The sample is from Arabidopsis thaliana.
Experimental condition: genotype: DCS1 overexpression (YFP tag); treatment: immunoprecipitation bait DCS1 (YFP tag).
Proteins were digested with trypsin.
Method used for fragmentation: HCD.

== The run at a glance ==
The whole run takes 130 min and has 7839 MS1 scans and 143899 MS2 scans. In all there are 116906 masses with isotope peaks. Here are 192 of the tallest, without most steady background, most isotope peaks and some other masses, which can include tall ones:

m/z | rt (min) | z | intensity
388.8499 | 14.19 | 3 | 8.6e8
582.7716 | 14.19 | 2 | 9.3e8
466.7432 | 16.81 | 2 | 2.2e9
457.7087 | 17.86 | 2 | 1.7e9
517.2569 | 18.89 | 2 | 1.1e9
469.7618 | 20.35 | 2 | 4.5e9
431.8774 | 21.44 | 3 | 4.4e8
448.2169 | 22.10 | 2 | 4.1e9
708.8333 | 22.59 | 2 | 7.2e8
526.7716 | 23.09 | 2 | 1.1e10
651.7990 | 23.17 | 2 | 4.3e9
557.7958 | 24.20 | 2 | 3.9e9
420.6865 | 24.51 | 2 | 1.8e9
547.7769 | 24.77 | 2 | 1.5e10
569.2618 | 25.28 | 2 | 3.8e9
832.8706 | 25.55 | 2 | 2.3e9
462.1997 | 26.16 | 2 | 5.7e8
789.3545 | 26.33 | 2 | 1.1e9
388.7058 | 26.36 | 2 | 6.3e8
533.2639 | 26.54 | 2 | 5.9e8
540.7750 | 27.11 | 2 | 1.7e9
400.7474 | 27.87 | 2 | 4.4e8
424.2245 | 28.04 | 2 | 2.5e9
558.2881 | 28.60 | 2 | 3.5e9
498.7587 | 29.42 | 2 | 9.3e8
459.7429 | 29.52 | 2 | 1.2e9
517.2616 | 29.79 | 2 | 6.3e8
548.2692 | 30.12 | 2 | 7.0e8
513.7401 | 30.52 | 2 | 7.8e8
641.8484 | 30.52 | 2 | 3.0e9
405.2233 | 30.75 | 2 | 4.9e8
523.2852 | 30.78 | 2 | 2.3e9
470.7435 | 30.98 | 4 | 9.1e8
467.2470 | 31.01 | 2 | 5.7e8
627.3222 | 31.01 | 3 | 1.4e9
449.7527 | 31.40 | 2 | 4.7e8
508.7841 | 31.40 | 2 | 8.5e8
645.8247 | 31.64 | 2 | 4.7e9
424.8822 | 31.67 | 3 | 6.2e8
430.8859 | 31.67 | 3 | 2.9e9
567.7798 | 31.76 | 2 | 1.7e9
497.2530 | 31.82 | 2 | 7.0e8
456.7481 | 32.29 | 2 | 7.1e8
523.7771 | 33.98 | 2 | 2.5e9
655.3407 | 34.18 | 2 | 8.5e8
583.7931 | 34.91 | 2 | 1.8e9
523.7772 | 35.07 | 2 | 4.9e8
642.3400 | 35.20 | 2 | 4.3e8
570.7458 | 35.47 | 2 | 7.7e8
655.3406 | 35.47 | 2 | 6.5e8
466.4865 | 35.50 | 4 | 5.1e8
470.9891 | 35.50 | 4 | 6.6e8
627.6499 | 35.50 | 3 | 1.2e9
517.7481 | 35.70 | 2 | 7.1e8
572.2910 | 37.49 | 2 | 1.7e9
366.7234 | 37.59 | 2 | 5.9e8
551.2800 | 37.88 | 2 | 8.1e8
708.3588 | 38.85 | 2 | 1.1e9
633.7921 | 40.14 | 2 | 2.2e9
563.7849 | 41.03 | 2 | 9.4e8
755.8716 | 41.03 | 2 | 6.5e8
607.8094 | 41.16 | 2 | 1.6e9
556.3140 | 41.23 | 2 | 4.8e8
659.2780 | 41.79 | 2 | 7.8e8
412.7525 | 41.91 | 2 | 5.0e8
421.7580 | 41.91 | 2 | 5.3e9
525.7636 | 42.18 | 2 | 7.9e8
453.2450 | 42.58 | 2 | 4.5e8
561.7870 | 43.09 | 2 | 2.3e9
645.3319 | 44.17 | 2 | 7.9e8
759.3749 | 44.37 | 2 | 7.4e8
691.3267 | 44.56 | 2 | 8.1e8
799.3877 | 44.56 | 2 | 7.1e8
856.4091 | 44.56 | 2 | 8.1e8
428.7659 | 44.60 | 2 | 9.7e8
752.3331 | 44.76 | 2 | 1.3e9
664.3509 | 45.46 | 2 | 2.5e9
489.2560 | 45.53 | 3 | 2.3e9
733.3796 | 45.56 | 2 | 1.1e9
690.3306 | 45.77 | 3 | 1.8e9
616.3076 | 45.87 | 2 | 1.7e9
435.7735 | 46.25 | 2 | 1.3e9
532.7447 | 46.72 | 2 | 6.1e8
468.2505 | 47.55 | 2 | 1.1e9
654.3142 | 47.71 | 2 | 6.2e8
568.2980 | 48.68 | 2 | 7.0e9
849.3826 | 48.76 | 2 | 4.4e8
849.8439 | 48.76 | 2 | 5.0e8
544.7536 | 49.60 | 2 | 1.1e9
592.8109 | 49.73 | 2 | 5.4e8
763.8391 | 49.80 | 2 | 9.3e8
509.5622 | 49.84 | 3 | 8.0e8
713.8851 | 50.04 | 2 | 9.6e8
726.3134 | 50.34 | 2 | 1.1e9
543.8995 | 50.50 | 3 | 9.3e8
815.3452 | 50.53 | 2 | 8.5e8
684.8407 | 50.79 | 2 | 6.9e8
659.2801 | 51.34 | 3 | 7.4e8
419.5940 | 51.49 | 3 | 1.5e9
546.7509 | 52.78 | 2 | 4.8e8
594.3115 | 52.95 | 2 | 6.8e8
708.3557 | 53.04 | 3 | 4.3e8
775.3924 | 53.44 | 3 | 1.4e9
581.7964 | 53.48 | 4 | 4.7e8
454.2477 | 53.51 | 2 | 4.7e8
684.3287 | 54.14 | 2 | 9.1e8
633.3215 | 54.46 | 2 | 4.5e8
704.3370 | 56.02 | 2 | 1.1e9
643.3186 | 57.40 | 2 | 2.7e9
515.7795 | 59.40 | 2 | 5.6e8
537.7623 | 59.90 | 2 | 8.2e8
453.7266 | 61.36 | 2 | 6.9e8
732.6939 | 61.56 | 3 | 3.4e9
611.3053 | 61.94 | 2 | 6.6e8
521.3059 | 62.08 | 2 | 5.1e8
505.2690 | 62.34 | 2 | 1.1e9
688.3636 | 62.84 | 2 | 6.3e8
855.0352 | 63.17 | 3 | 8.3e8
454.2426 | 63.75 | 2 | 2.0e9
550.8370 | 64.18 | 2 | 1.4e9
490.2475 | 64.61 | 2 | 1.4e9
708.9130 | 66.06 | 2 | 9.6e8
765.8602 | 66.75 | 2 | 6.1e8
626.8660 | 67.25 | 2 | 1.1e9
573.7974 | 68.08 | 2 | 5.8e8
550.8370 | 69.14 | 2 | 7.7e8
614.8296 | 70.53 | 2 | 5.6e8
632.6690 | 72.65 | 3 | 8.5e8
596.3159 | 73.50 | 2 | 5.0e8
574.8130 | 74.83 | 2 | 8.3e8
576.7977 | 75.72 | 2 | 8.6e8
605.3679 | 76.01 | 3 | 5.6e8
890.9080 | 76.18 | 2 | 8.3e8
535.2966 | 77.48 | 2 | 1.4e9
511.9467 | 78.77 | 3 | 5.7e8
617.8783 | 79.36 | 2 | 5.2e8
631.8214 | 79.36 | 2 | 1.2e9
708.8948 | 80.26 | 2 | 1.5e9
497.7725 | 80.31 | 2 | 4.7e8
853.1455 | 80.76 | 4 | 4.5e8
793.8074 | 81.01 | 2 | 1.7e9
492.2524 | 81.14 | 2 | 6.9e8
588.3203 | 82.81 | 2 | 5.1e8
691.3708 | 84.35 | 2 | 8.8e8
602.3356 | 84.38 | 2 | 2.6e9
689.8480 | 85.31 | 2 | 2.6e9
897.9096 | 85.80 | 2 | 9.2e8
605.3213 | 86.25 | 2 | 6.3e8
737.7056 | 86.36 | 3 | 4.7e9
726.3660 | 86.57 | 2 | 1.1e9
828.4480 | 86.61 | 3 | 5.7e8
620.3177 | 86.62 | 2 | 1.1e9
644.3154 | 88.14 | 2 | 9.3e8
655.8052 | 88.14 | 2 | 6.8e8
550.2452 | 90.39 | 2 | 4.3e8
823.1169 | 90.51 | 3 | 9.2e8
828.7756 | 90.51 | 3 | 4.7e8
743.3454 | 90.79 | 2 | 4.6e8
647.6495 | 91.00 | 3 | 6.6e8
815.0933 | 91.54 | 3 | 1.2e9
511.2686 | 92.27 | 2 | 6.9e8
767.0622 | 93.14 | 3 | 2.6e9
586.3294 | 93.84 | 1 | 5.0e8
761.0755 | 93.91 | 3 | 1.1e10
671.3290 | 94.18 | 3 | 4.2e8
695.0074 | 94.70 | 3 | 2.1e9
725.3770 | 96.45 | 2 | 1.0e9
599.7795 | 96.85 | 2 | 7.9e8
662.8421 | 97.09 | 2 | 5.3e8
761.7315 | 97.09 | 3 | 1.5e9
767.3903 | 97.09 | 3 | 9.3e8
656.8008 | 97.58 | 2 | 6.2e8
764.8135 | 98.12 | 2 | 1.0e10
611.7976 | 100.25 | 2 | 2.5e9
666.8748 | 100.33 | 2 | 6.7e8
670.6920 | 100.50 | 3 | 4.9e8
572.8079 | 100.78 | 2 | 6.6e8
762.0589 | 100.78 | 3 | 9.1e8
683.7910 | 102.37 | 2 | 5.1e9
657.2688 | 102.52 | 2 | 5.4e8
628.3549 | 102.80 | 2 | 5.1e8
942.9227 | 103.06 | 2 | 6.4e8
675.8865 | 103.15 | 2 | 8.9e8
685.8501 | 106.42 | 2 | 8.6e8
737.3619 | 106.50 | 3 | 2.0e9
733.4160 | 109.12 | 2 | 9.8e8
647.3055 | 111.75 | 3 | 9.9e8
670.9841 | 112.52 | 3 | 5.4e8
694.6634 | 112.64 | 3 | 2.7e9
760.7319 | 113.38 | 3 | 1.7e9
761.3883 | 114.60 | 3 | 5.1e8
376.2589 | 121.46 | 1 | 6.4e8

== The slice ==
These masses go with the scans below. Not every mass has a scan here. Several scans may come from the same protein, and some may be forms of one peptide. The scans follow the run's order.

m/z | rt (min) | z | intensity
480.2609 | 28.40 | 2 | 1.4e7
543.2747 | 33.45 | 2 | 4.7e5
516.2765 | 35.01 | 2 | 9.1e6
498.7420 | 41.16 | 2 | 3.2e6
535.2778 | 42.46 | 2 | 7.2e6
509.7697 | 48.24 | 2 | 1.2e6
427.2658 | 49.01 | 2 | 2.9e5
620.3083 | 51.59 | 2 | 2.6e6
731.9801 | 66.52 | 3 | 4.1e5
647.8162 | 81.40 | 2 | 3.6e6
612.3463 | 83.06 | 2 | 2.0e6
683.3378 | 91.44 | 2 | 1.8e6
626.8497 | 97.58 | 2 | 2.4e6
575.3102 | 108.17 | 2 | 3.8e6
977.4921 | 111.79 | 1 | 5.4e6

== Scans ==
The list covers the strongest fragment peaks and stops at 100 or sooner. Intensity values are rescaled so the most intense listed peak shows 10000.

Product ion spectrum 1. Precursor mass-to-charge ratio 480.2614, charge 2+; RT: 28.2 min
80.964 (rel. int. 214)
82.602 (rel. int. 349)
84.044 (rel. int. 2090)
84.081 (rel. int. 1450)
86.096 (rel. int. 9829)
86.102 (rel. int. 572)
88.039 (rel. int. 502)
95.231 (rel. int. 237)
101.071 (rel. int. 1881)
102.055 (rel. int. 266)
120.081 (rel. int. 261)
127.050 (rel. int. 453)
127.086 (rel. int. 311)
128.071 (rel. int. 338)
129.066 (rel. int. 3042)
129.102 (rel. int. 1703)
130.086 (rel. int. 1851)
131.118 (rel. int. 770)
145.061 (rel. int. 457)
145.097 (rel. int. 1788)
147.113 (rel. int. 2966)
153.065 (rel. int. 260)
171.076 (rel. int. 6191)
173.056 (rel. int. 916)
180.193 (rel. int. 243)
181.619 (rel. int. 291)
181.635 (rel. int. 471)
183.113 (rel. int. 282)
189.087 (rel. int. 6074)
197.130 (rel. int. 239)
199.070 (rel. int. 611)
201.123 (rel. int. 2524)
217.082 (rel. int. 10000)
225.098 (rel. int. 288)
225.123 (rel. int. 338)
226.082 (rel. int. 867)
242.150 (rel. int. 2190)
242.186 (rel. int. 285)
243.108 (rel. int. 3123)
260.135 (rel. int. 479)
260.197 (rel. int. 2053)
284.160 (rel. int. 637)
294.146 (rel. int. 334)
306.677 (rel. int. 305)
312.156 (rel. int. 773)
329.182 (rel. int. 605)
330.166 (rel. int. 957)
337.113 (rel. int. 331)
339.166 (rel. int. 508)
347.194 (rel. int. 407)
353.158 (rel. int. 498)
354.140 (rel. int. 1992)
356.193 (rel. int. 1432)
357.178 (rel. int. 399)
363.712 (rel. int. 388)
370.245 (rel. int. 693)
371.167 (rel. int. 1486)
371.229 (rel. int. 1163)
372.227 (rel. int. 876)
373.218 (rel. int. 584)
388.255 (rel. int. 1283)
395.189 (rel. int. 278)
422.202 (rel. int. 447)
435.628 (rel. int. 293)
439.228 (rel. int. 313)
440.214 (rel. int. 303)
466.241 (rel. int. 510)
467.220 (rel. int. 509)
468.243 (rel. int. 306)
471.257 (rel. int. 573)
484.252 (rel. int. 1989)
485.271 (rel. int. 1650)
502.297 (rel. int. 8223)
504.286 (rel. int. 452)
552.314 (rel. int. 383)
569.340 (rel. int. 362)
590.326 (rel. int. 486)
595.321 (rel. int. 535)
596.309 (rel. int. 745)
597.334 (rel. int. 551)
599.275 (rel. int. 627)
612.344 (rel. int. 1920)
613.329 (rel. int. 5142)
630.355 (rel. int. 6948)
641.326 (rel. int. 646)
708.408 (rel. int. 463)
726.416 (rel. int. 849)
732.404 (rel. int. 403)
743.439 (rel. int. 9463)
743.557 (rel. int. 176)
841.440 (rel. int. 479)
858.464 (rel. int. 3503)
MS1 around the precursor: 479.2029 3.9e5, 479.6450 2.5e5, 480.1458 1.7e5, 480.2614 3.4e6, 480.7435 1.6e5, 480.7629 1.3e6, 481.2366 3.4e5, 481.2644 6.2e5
Fragment matches: {"84.044": "Q-NH3 immonium", "84.081": "K-NH3 immonium", "86.096": "L/I immonium", "88.039": "D immonium", "101.071": "Q immonium", "129.102": "y1-H2O", "130.086": "y1-NH3", "147.113": "y1", "189.087": "a2", "199.070": "b2-H2O", "217.082": "b2", "242.150": "internal LQ", "242.186": "y2-H2O", "243.108": "internal QN", "260.197": "y2", "312.156": "b3-H2O", "330.166": "b3", "356.193": "internal LQN", "357.178": "internal DLQ", "363.712": "y6-NH3(2+)", "370.245": "y3-H2O", "371.167": "internal QNQ", "371.229": "y3-NH3", "372.227": "y6(2+)", "388.255": "y3", "440.214": "b4-H2O", "471.257": "precursor-H2O(2+)", "484.252": "internal LQNQ", "485.271": "y4-NH3", "502.297": "y4", "613.329": "y5-NH3", "630.355": "y5", "726.416": "y6-NH3", "743.439": "y6", "841.440": "y7-NH3", "858.464": "y7"}
Plausible peptides:
- TDLQNQLK [very high, 99%]
Protein: Large ribosomal subunit protein uL29w (RPL35D, Q9LZ41)

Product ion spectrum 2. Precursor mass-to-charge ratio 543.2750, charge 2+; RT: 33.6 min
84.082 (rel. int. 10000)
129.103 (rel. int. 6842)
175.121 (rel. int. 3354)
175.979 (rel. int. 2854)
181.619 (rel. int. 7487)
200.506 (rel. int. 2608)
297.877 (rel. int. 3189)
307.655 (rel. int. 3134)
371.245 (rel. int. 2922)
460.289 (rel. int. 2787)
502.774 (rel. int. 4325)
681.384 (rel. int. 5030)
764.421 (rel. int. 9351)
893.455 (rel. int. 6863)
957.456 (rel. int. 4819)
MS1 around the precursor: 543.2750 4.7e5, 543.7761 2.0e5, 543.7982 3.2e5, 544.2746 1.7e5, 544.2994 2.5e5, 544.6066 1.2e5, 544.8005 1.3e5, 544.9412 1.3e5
Fragment matches: {"84.082": "K-NH3 immonium", "175.121": "y1", "371.245": "y3", "681.384": "y5", "893.455": "y7-CH4SO", "957.456": "y7"}
Plausible peptides:
- KEM(+15.99)YFPVR [very high, 99%]
Protein: Large ribosomal subunit protein uL29w (RPL35D, Q9LZ41)

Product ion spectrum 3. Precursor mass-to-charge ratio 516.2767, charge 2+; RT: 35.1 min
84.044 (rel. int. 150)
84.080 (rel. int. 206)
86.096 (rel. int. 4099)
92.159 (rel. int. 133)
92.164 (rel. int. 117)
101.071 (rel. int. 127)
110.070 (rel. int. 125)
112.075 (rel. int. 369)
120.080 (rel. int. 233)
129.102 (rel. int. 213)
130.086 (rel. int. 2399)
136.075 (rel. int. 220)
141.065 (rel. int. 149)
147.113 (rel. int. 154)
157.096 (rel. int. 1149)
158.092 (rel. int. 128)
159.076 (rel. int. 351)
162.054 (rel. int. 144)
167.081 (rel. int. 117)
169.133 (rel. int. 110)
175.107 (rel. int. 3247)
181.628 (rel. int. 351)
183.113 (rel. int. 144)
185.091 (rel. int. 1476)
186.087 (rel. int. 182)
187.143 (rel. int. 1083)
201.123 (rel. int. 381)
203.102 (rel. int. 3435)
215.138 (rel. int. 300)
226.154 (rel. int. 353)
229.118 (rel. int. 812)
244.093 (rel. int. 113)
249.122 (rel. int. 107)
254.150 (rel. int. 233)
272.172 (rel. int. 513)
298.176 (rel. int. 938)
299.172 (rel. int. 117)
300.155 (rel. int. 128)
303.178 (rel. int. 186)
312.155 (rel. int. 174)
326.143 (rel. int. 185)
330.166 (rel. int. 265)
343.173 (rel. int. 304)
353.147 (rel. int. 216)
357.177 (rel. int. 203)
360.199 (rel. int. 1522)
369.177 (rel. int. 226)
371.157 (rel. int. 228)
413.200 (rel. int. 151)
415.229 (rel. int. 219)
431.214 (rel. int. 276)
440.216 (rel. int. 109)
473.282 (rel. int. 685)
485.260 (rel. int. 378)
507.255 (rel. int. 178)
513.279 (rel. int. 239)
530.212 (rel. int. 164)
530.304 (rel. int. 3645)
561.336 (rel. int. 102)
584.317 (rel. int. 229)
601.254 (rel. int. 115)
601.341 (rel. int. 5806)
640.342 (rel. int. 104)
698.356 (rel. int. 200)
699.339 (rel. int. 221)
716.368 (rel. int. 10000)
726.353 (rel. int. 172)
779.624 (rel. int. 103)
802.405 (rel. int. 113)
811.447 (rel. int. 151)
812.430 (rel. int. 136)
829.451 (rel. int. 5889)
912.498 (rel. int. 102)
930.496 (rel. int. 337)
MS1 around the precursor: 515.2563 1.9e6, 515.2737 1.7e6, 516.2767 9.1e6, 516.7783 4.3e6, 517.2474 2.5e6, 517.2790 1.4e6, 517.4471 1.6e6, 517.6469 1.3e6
Fragment matches: {"84.044": "Q-NH3 immonium", "86.096": "L/I immonium", "101.071": "Q immonium", "158.092": "y1-NH3", "175.107": "a2", "185.091": "b2-H2O", "186.087": "internal GQ", "187.143": "internal TI-CO", "201.123": "internal ID-CO", "203.102": "b2", "215.138": "internal TI", "229.118": "internal ID", "244.093": "internal DAG", "298.176": "b3-H2O", "299.172": "internal LGQ", "300.155": "internal IDA", "303.178": "y2", "312.155": "internal TID-H2O", "330.166": "internal TID", "343.173": "y3-NH3", "357.177": "internal IDAG", "360.199": "y3", "413.200": "b4-H2O", "415.229": "y8(2+)", "431.214": "b4", "473.282": "y4", "513.279": "y5-NH3", "530.304": "y5", "584.317": "y6-NH3", "601.341": "y6", "698.356": "y7-H2O", "699.339": "y7-NH3", "716.368": "y7", "811.447": "y8-H2O", "812.430": "y8-NH3", "829.451": "y8", "930.496": "y9"}
Plausible peptides:
- TTIDAGLGQR [very high, 99%]
Protein: V-type proton ATPase subunit a3 (VHA-a3, Q8W4S4)

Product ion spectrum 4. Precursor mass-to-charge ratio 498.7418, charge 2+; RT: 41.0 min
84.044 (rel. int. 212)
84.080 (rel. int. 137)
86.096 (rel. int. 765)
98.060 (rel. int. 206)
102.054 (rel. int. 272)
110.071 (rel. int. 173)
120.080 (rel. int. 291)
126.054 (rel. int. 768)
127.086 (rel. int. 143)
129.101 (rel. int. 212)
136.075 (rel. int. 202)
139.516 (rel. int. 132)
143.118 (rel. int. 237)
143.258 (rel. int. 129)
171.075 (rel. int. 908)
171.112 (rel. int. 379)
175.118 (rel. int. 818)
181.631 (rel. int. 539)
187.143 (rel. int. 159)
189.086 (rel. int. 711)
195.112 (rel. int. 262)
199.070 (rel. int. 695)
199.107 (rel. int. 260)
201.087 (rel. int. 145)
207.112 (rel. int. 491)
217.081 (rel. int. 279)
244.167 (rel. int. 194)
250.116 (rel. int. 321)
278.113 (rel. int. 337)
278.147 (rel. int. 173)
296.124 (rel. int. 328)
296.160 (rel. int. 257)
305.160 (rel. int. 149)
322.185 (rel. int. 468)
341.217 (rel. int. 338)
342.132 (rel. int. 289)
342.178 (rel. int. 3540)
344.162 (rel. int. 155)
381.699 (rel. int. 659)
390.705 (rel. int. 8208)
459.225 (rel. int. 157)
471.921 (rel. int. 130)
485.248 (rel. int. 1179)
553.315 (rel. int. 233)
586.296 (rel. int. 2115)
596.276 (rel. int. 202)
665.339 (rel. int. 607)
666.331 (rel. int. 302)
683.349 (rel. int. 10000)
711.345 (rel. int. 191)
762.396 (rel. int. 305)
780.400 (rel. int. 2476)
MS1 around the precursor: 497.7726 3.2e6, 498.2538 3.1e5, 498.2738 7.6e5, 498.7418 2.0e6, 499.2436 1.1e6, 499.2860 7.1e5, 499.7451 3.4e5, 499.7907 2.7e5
Fragment matches: {"84.044": "E-H2O immonium", "102.054": "a1", "120.080": "F immonium", "136.075": "Y immonium", "171.112": "internal PT-CO", "175.118": "y1", "189.086": "a2", "195.112": "internal PP", "199.070": "b2-H2O", "199.107": "internal PT", "217.081": "b2", "278.147": "internal PPT-H2O", "296.124": "b3-H2O", "296.160": "internal PPT", "305.160": "y2-NH3", "322.185": "y2", "342.178": "y5(2+)", "381.699": "y6-H2O(2+)", "390.705": "y6(2+)", "459.225": "internal PPTY", "485.248": "y3", "586.296": "y4", "665.339": "y5-H2O", "683.349": "y5", "762.396": "y6-H2O", "780.400": "y6"}
Plausible peptides:
- ESPPTYFR [very high, 99%]
Protein: V-type proton ATPase subunit a3 (VHA-a3, Q8W4S4) (or a close relative)

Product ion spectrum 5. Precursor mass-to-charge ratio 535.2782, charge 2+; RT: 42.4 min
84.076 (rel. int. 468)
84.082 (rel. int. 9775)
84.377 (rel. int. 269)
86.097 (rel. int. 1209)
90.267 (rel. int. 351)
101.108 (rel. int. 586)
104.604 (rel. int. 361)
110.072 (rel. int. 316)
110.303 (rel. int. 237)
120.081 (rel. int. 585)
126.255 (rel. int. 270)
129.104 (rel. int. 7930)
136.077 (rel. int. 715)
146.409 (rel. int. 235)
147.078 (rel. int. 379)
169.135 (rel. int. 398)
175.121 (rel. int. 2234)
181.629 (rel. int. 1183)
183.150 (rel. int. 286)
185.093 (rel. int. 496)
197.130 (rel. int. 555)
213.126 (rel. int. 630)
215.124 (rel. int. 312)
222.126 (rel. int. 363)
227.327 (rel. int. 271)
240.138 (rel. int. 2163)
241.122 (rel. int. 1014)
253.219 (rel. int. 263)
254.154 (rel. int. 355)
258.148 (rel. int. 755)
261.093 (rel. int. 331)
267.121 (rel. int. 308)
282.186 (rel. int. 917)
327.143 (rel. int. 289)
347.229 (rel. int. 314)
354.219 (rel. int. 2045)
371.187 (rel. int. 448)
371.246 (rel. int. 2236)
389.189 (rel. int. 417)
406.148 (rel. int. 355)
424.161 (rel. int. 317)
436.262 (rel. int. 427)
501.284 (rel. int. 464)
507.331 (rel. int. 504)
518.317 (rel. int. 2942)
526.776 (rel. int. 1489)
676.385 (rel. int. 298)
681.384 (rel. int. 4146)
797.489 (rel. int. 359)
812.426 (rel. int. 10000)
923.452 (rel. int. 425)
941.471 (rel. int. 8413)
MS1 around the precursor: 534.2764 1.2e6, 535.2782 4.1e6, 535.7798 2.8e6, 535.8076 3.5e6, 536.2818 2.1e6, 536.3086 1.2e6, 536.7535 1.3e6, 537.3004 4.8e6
Relative to scan 2, the neutral mass is about 15.99 Da lighter. The peaks in common include scan 2's y1, y3 and y5. Shifted by that mass: scan 2's y7 to 941.471.
Fragment matches: {"84.082": "K-NH3 immonium", "101.108": "a1", "120.081": "F immonium", "136.077": "Y immonium", "169.135": "internal PV-CO", "175.121": "y1", "197.130": "internal PV", "240.138": "b2-H2O", "241.122": "b2-NH3", "258.148": "b2", "261.093": "internal EM", "354.219": "y3-NH3", "371.246": "y3", "389.189": "b3", "406.148": "internal EMY-H2O", "424.161": "internal EMY", "518.317": "y4", "526.776": "precursor-NH3(2+)", "681.384": "y5", "812.426": "y6", "923.452": "y7-H2O", "941.471": "y7"}
Plausible peptides:
- KEMYFPVR [very high, 99%]
Protein: Large ribosomal subunit protein uL29w (RPL35D, Q9LZ41)

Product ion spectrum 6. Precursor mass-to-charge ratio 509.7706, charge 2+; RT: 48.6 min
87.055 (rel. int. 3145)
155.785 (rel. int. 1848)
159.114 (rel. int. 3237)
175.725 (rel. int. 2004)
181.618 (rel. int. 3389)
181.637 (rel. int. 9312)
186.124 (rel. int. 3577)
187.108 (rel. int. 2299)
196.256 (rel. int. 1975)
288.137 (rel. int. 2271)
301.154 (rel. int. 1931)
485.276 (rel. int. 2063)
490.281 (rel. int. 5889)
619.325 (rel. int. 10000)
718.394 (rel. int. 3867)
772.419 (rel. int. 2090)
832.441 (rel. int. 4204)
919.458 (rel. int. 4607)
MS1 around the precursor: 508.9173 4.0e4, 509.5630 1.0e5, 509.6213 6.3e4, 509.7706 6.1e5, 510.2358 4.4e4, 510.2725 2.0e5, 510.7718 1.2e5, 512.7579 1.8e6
Fragment matches: {"87.055": "N immonium", "159.114": "a2", "187.108": "b2", "301.154": "b3", "490.281": "y4", "619.325": "y5", "718.394": "y6", "832.441": "y7", "919.458": "y8"}
Plausible peptides:
- VSNVEAMIR [very high, 99%]
Protein: Probable bifunctional methylthioribulose-1-phosphate dehydratase/enolase-phosphatase E1 (At5g53850, Q9FN41)

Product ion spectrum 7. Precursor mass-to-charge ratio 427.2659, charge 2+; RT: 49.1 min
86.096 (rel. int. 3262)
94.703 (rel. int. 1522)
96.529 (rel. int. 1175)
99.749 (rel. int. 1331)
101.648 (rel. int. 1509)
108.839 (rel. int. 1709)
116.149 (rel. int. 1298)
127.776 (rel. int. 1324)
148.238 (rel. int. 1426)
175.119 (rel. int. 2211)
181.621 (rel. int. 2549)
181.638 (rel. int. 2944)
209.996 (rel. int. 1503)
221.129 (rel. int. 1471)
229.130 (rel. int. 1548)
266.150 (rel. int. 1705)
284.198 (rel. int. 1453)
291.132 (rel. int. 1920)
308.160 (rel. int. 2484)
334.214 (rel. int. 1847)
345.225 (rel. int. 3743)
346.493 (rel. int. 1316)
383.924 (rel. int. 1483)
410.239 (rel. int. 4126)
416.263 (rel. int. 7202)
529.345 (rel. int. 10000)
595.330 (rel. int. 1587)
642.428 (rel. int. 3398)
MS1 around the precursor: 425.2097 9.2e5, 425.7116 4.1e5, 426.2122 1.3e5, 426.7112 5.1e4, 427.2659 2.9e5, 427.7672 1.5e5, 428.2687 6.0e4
Fragment matches: {"86.096": "L/I immonium", "175.119": "y1", "229.130": "y2-NH3", "284.198": "internal LAV", "308.160": "b3-NH3", "345.225": "y3", "416.263": "y4", "529.345": "y5", "642.428": "y6"}
Plausible peptides:
- NPLLAVAR [high, 95%]
Protein: Transducin/WD40 repeat-like superfamily protein (At1g29320, A0A1P8AW47)

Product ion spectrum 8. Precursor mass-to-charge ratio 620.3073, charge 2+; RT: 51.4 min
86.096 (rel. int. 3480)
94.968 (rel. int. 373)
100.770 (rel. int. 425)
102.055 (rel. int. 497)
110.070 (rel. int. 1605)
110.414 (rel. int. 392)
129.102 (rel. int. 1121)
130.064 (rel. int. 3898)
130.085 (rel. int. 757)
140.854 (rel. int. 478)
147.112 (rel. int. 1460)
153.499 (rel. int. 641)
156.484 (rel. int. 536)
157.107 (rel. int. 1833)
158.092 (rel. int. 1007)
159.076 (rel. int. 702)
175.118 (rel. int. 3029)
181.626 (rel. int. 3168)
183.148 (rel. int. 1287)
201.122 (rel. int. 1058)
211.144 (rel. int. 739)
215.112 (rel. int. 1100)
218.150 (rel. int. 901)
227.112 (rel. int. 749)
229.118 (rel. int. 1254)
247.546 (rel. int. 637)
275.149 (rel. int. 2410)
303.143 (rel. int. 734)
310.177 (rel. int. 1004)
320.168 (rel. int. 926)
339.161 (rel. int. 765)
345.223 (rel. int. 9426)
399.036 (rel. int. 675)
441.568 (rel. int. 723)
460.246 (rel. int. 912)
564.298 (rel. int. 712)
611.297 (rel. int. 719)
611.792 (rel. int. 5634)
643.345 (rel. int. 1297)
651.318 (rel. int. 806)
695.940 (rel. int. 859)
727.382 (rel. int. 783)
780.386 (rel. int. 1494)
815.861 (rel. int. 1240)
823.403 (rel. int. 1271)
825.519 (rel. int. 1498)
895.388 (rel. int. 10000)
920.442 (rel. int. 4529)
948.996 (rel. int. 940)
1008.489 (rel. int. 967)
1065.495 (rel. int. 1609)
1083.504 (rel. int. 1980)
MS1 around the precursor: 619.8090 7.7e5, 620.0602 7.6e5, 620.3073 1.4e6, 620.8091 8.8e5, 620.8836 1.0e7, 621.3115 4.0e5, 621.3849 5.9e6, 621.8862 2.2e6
Fragment matches: {"86.096": "L/I immonium", "102.055": "E immonium", "157.107": "y1-H2O", "158.092": "y1-NH3", "175.118": "y1", "201.122": "internal DL-CO", "215.112": "y2-NH3", "229.118": "internal DL", "303.143": "b2-NH3", "320.168": "b2", "345.223": "y3", "460.246": "y4", "564.298": "b4", "611.297": "precursor-H2O(2+)", "611.792": "precursor-NH3(2+)", "651.318": "b5", "823.403": "y7", "895.388": "b7", "920.442": "y8", "1008.489": "b8", "1065.495": "b9", "1083.504": "y9"}
Plausible peptides:
- RYPFSEDLGR [very high, 99%]
Protein: V-type proton ATPase subunit a3 (VHA-a3, Q8W4S4)

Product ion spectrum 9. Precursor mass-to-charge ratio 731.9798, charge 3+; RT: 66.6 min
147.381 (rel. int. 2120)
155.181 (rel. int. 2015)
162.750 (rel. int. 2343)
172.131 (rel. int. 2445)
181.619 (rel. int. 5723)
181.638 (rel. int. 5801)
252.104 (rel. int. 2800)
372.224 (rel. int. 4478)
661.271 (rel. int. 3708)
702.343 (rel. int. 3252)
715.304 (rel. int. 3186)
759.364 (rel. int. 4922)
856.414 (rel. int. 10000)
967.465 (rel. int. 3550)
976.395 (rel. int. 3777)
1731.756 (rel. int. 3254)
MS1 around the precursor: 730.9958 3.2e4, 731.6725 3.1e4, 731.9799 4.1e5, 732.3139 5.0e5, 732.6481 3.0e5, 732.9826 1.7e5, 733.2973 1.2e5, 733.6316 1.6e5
Fragment matches: {"372.224": "y3", "661.271": "b5", "702.343": "y7", "759.364": "y8", "856.414": "y9", "976.395": "b7"}
Plausible peptides:
- NHDFFWESM(+15.99)QPGGGDTPQK [high, 90%]
Protein: Superoxide dismutase [Fe] 3, chloroplastic (FSD3, Q9FMX0)

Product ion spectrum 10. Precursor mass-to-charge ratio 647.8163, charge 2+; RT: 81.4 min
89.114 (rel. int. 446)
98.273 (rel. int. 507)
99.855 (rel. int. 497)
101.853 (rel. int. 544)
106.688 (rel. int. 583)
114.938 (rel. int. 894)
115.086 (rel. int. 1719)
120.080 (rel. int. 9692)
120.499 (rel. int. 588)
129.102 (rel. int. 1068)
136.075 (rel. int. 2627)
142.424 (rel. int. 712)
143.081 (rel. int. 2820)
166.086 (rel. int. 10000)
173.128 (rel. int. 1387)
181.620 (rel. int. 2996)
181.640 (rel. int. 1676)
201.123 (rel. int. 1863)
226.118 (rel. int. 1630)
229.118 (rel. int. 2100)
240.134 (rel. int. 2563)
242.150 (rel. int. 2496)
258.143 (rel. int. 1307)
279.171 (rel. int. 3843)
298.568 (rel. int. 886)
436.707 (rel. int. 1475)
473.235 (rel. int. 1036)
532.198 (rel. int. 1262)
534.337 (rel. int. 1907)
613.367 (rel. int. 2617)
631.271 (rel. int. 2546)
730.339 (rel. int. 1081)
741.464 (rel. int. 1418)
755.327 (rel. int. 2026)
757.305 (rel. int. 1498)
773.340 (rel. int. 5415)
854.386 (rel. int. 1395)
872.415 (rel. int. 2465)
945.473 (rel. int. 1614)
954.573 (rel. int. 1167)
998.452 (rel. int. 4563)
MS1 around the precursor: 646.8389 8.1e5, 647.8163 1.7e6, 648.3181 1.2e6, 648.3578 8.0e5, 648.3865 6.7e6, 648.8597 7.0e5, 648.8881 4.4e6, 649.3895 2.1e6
Fragment matches: {"115.086": "a2", "120.080": "F immonium", "143.081": "b2", "166.086": "y1", "173.128": "internal SI-CO", "201.123": "internal SI", "240.134": "internal GSI-H2O", "242.150": "b3", "258.143": "internal GSI", "279.171": "y2", "755.327": "b8-H2O", "773.340": "b8", "872.415": "b9", "998.452": "b11-H2O"}
Plausible peptides:
- AAVDSNSQVGSIF [very high, 99%]
Protein: V-type proton ATPase subunit a3 (VHA-a3, Q8W4S4) (or a close relative)

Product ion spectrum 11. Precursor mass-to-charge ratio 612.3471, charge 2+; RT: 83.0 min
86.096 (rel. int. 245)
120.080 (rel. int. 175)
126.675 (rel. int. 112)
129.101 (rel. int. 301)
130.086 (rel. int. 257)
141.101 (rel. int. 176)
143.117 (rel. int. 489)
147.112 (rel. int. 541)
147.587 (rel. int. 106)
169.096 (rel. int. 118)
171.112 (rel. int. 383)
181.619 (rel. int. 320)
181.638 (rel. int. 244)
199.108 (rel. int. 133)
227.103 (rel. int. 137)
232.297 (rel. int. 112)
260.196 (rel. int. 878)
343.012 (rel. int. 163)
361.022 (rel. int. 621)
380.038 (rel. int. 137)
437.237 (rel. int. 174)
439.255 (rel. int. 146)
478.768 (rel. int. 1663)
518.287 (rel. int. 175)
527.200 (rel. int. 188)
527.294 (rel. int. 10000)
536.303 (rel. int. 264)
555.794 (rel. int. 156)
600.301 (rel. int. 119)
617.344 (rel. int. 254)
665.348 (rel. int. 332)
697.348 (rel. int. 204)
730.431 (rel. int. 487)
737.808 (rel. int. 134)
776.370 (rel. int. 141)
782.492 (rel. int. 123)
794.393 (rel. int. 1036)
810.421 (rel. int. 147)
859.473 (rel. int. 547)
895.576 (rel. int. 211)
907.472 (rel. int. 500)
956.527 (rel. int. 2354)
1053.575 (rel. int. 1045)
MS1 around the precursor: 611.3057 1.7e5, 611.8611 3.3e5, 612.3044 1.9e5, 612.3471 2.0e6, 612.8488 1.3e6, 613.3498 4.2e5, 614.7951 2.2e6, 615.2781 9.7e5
Fragment matches: {"86.096": "L/I immonium", "129.101": "y1-H2O", "130.086": "y1-NH3", "141.101": "internal AP-CO", "143.117": "a2", "147.112": "y1", "169.096": "internal AP", "171.112": "b2", "199.108": "internal PE-CO", "227.103": "internal PE", "260.196": "y2", "437.237": "internal PPEL", "439.255": "internal PELV", "478.768": "y8(2+)", "518.287": "y4", "527.294": "y9(2+)", "536.303": "internal PPELV", "617.344": "y5", "665.348": "internal PPELVE", "730.431": "y6", "859.473": "y7", "956.527": "y8", "1053.575": "y9"}
Plausible peptides:
- VAPPELVEELK [very high, 99%]
Protein: Alpha-glucan water dikinase 1, chloroplastic (GWD1, Q9SAC6)

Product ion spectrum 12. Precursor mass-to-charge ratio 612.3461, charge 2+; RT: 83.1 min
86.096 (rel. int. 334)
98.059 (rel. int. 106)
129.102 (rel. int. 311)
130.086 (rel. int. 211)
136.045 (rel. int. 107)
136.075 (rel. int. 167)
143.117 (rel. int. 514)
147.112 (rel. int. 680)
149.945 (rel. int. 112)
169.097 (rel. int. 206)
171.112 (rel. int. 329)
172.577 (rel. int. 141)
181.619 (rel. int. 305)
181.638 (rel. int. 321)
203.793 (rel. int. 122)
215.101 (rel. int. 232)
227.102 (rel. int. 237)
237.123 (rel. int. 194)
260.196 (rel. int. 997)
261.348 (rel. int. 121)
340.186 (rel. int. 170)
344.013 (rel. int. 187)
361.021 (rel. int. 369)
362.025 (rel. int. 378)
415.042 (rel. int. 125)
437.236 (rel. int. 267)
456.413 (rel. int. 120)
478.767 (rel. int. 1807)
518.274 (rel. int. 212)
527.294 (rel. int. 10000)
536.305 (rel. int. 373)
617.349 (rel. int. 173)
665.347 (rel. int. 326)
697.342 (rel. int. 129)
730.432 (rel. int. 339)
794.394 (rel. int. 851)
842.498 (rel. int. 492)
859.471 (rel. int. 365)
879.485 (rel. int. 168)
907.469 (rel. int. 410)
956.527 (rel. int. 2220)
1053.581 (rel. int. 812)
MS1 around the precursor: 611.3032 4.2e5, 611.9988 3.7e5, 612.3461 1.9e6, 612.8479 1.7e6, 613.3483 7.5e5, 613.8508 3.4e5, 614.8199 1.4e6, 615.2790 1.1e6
The same precursor as scan 11 and at about the same time. The peaks in common include scan 11's y2, y5, y6, y7, y8, y8(2+), y9 and y9(2+).
Fragment matches: {"86.096": "L/I immonium", "129.102": "y1-H2O", "130.086": "y1-NH3", "143.117": "a2", "147.112": "y1", "169.097": "internal AP", "171.112": "b2", "227.102": "internal PE", "260.196": "y2", "340.186": "internal PEL", "437.236": "internal PPEL", "478.767": "y8(2+)", "527.294": "y9(2+)", "536.305": "internal PPELV", "617.349": "y5", "665.347": "internal PPELVE", "697.342": "internal PELVEE", "730.432": "y6", "859.471": "y7", "956.527": "y8", "1053.581": "y9"}
Plausible peptides:
- VAPPELVEELK [very high, 99%]
Protein: Alpha-glucan water dikinase 1, chloroplastic (GWD1, Q9SAC6)

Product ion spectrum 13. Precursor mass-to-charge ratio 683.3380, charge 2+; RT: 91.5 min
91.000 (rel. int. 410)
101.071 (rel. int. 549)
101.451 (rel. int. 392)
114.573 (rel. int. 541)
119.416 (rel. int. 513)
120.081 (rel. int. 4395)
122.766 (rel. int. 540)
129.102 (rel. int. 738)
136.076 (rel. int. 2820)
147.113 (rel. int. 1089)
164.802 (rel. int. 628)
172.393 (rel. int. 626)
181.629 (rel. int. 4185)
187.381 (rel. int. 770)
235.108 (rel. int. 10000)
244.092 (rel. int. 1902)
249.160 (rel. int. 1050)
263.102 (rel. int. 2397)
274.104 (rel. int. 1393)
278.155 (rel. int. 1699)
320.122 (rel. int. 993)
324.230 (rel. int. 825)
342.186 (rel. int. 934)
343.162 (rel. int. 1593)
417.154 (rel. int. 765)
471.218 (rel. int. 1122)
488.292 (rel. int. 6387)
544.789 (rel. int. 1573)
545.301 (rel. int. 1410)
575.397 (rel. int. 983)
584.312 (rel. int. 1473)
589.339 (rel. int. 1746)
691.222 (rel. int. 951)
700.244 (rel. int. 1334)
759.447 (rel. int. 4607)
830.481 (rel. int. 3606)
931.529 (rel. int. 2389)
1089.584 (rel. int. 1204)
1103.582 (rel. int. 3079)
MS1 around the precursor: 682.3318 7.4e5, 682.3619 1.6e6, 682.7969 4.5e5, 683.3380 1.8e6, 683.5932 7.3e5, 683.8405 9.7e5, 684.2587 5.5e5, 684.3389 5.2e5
Fragment matches: {"120.081": "F immonium", "129.102": "y1-H2O", "147.113": "y1", "235.108": "a2", "263.102": "b2", "274.104": "internal GDT", "278.155": "y2", "320.122": "b3", "342.186": "internal PLM", "488.292": "y4", "589.339": "y5", "759.447": "y7", "830.481": "y8", "931.529": "y9", "1103.582": "y11"}
Plausible peptides:
- DFGDTAGLTPLMK [very high, 99%]
Protein: tryptophan synthase (AXX17_At5g35860, A0A178UFQ0)

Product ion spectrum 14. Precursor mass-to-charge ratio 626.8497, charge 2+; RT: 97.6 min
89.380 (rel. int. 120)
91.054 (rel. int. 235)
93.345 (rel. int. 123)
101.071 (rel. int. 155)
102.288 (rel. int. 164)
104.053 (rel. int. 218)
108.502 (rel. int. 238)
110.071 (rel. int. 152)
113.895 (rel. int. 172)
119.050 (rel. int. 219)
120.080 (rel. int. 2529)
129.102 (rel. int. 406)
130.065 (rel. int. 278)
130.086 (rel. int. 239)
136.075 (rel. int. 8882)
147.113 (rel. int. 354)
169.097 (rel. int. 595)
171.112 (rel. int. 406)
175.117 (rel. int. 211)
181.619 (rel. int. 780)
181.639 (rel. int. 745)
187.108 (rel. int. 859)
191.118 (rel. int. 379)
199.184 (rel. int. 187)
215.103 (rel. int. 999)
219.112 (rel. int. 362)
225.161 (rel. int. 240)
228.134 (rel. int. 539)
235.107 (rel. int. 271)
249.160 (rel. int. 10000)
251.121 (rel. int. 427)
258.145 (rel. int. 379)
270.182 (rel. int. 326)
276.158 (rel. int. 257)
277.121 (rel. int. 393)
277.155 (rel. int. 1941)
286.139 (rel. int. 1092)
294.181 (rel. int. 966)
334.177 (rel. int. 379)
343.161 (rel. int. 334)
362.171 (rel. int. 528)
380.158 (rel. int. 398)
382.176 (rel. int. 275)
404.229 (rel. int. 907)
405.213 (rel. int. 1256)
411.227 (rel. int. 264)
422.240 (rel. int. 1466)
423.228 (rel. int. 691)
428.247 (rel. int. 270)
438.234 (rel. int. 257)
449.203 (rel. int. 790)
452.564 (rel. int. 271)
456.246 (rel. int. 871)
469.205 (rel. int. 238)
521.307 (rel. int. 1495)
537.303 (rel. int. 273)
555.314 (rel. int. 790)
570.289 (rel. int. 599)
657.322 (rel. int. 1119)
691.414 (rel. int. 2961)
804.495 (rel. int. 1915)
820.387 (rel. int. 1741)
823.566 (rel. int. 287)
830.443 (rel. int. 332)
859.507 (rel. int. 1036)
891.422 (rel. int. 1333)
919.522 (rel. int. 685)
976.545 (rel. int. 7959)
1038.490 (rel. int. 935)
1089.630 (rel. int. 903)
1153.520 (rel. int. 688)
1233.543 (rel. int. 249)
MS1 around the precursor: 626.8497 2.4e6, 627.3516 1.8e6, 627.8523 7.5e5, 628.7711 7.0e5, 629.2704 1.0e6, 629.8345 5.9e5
Fragment matches: {"101.071": "Q immonium", "120.080": "F immonium", "129.102": "y1-H2O", "130.086": "y1-NH3", "136.075": "Y immonium", "147.113": "y1", "171.112": "internal LG", "228.134": "internal VQ", "249.160": "a2", "270.182": "internal GLV", "277.155": "b2", "286.139": "internal LGD", "294.181": "y2", "334.177": "b3", "343.161": "internal GDLG", "404.229": "y3-H2O", "405.213": "y3-NH3", "422.240": "y3", "449.203": "b4", "521.307": "y4", "691.414": "y6", "804.495": "y7", "919.522": "y8", "976.545": "y9", "1089.630": "y10"}
Plausible peptides:
- YLGDLGLVQFK [very high, 99%]
Protein: V-type proton ATPase subunit a3 (VHA-a3, Q8W4S4) (or a close relative)

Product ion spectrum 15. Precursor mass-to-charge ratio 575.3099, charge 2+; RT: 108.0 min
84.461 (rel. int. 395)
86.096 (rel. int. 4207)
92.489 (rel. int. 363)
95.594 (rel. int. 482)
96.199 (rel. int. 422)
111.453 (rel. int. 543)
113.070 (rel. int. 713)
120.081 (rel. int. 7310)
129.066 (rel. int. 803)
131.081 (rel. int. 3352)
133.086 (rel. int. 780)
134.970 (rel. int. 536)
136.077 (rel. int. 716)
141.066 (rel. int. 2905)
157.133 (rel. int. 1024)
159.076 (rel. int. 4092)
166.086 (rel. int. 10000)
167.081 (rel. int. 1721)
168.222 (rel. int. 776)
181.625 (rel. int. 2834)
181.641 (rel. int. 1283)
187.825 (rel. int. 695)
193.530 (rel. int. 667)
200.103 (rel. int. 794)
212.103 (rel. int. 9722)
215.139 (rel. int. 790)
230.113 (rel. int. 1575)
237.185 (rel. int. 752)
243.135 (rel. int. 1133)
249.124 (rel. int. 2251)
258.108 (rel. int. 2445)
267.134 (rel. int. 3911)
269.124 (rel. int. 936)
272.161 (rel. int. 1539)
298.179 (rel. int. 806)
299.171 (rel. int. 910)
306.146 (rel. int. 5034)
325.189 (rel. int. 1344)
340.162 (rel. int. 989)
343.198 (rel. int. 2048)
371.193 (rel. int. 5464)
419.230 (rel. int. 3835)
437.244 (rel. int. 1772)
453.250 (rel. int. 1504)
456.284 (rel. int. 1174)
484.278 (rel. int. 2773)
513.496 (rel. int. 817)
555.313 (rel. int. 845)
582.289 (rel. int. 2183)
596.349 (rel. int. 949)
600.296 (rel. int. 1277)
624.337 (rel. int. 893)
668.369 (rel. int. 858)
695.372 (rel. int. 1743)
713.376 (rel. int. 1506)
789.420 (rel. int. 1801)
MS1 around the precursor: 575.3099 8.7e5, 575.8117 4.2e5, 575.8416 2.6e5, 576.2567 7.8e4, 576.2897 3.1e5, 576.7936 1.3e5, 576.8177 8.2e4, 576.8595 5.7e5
Fragment matches: {"86.096": "L/I immonium", "120.081": "F immonium", "129.066": "internal GA", "131.081": "a2", "141.066": "b2-H2O", "159.076": "b2", "166.086": "y1", "212.103": "b3-H2O", "215.139": "internal EI-CO", "230.113": "b3", "243.135": "internal EI", "249.124": "y2-H2O", "258.108": "internal GAE", "267.134": "y2", "272.161": "internal IGT", "306.146": "y3-H2O", "325.189": "b4-H2O", "343.198": "b4", "371.193": "internal LGAE", "419.230": "y4-H2O", "437.244": "y4", "453.250": "b6-H2O", "582.289": "b7-H2O", "600.296": "b7", "695.372": "b8-H2O", "713.376": "b8", "789.420": "y8-H2O"}
Plausible peptides:
- GTALGAEIIGTF [very high, 99%]
Protein: Aquaporin PIP2-7 (PIP2-7, P93004) (or a close relative)

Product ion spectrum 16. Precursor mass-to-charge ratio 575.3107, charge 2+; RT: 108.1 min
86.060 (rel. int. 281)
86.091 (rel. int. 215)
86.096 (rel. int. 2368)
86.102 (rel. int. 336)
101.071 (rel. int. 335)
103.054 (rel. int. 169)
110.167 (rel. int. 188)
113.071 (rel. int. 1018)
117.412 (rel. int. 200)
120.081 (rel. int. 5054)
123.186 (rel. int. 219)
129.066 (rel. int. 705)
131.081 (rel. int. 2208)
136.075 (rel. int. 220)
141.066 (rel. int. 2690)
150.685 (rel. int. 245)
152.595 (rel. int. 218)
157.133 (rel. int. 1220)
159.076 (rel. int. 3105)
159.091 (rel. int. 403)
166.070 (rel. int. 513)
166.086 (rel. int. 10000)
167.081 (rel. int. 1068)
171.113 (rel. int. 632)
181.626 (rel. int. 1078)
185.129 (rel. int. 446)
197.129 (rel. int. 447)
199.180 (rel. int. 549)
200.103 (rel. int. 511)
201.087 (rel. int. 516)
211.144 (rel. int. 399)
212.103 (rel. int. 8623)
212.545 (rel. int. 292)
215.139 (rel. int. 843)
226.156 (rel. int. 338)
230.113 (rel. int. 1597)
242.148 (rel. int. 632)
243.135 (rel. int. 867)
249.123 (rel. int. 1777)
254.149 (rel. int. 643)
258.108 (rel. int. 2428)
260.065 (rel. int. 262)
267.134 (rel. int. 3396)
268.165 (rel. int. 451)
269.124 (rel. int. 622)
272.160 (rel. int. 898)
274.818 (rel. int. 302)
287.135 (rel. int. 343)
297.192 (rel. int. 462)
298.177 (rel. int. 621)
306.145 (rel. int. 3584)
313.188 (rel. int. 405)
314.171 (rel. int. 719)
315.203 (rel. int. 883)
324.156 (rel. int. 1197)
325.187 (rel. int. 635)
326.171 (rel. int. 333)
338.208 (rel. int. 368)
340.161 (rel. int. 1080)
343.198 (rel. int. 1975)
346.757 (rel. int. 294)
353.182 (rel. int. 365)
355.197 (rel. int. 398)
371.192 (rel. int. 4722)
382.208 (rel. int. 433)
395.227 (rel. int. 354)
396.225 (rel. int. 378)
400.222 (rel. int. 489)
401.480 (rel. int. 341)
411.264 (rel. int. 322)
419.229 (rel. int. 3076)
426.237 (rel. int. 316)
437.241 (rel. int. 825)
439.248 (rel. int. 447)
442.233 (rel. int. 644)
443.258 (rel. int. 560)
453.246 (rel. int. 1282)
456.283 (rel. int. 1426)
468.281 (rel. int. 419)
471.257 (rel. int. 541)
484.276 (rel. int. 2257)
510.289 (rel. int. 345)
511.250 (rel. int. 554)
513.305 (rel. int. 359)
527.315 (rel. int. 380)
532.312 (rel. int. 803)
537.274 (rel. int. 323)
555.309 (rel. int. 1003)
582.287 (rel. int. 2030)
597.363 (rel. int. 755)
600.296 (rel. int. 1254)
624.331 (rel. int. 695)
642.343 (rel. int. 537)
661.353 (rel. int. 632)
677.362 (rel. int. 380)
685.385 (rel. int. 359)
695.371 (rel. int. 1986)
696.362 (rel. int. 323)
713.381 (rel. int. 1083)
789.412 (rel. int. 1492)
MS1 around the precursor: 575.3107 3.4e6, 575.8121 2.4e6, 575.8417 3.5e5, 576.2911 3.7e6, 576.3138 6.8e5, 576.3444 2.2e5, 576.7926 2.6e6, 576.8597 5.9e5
The same precursor as scan 15 and at about the same time. The peaks in common include that scan's b2, b3, b4, b7, b8, y1, y2 and y4.
Fragment matches: {"86.096": "L/I immonium", "101.071": "internal GA-CO", "120.081": "F immonium", "129.066": "internal GA", "131.081": "a2", "141.066": "b2-H2O", "157.133": "internal AL-CO", "159.076": "b2", "166.086": "y1", "171.113": "internal LG", "185.129": "internal AL", "201.087": "internal AE", "212.103": "b3-H2O", "215.139": "internal EI-CO", "230.113": "b3", "242.148": "internal ALG", "243.135": "internal EI", "249.123": "y2-H2O", "254.149": "internal IGT-H2O", "258.108": "internal GAE", "267.134": "y2", "272.160": "internal IGT", "306.145": "y3-H2O", "313.188": "internal ALGA", "314.171": "internal AEI", "315.203": "a4", "324.156": "y3", "325.187": "b4-H2O", "343.198": "b4", "371.192": "internal LGAE", "382.208": "b5-H2O", "400.222": "b5", "419.229": "y4-H2O", "437.241": "y4", "443.258": "a6", "453.246": "b6-H2O", "471.257": "b6", "532.312": "y5-H2O", "582.287": "b7-H2O", "600.296": "b7", "661.353": "y6-H2O", "685.385": "a8", "695.371": "b8-H2O", "713.381": "b8", "789.412": "y8-H2O"}
Plausible peptides:
- GTALGAEIIGTF [very high, 99%]
Protein: Aquaporin PIP2-7 (PIP2-7, P93004) (or a close relative)

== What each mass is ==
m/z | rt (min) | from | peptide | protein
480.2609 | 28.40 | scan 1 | TDLQNQLK | RPL35D
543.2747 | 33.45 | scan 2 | KEM(+15.99)YFPVR | RPL35D
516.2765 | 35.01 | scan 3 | TTIDAGLGQR | VHA-a3
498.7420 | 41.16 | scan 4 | ESPPTYFR | VHA-a3 (or a close relative)
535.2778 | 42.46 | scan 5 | KEMYFPVR | RPL35D
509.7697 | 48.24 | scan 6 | VSNVEAMIR | At5g53850
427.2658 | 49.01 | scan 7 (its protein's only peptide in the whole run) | NPLLAVAR | Transducin/WD40 repeat-like superfamily protein (A0A1P8AW47) (rests on one peptide)
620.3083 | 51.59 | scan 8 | RYPFSEDLGR | VHA-a3
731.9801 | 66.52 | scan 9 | NHDFFWESM(+15.99)QPGGGDTPQK | FSD3
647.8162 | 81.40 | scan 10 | AAVDSNSQVGSIF | VHA-a3 (or a close relative)
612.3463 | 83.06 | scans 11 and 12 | VAPPELVEELK | GWD1
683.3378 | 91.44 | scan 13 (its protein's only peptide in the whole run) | DFGDTAGLTPLMK | tryptophan synthase (A0A178UFQ0) (rests on one peptide)
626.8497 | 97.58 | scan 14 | YLGDLGLVQFK | VHA-a3 (or a close relative)
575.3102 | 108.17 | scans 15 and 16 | GTALGAEIIGTF | PIP2-7 (or a close relative)
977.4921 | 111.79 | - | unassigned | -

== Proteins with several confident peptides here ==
- Scans 1, 2 and 5: 2 peptides of Large ribosomal subunit protein uL29w (RPL35D, Q9LZ41). These scans cover residues 15-22 and 110-117 of its 123 residues.
- Scans 3, 4, 8, 10 and 14: 5 peptides of V-type proton ATPase subunit a3 (VHA-a3, Q8W4S4). These scans cover residues 40-50, 267-276, 293-302, 363-375 and 382-389 of its 821 residues. 3 of the peptides could also come from a close relative.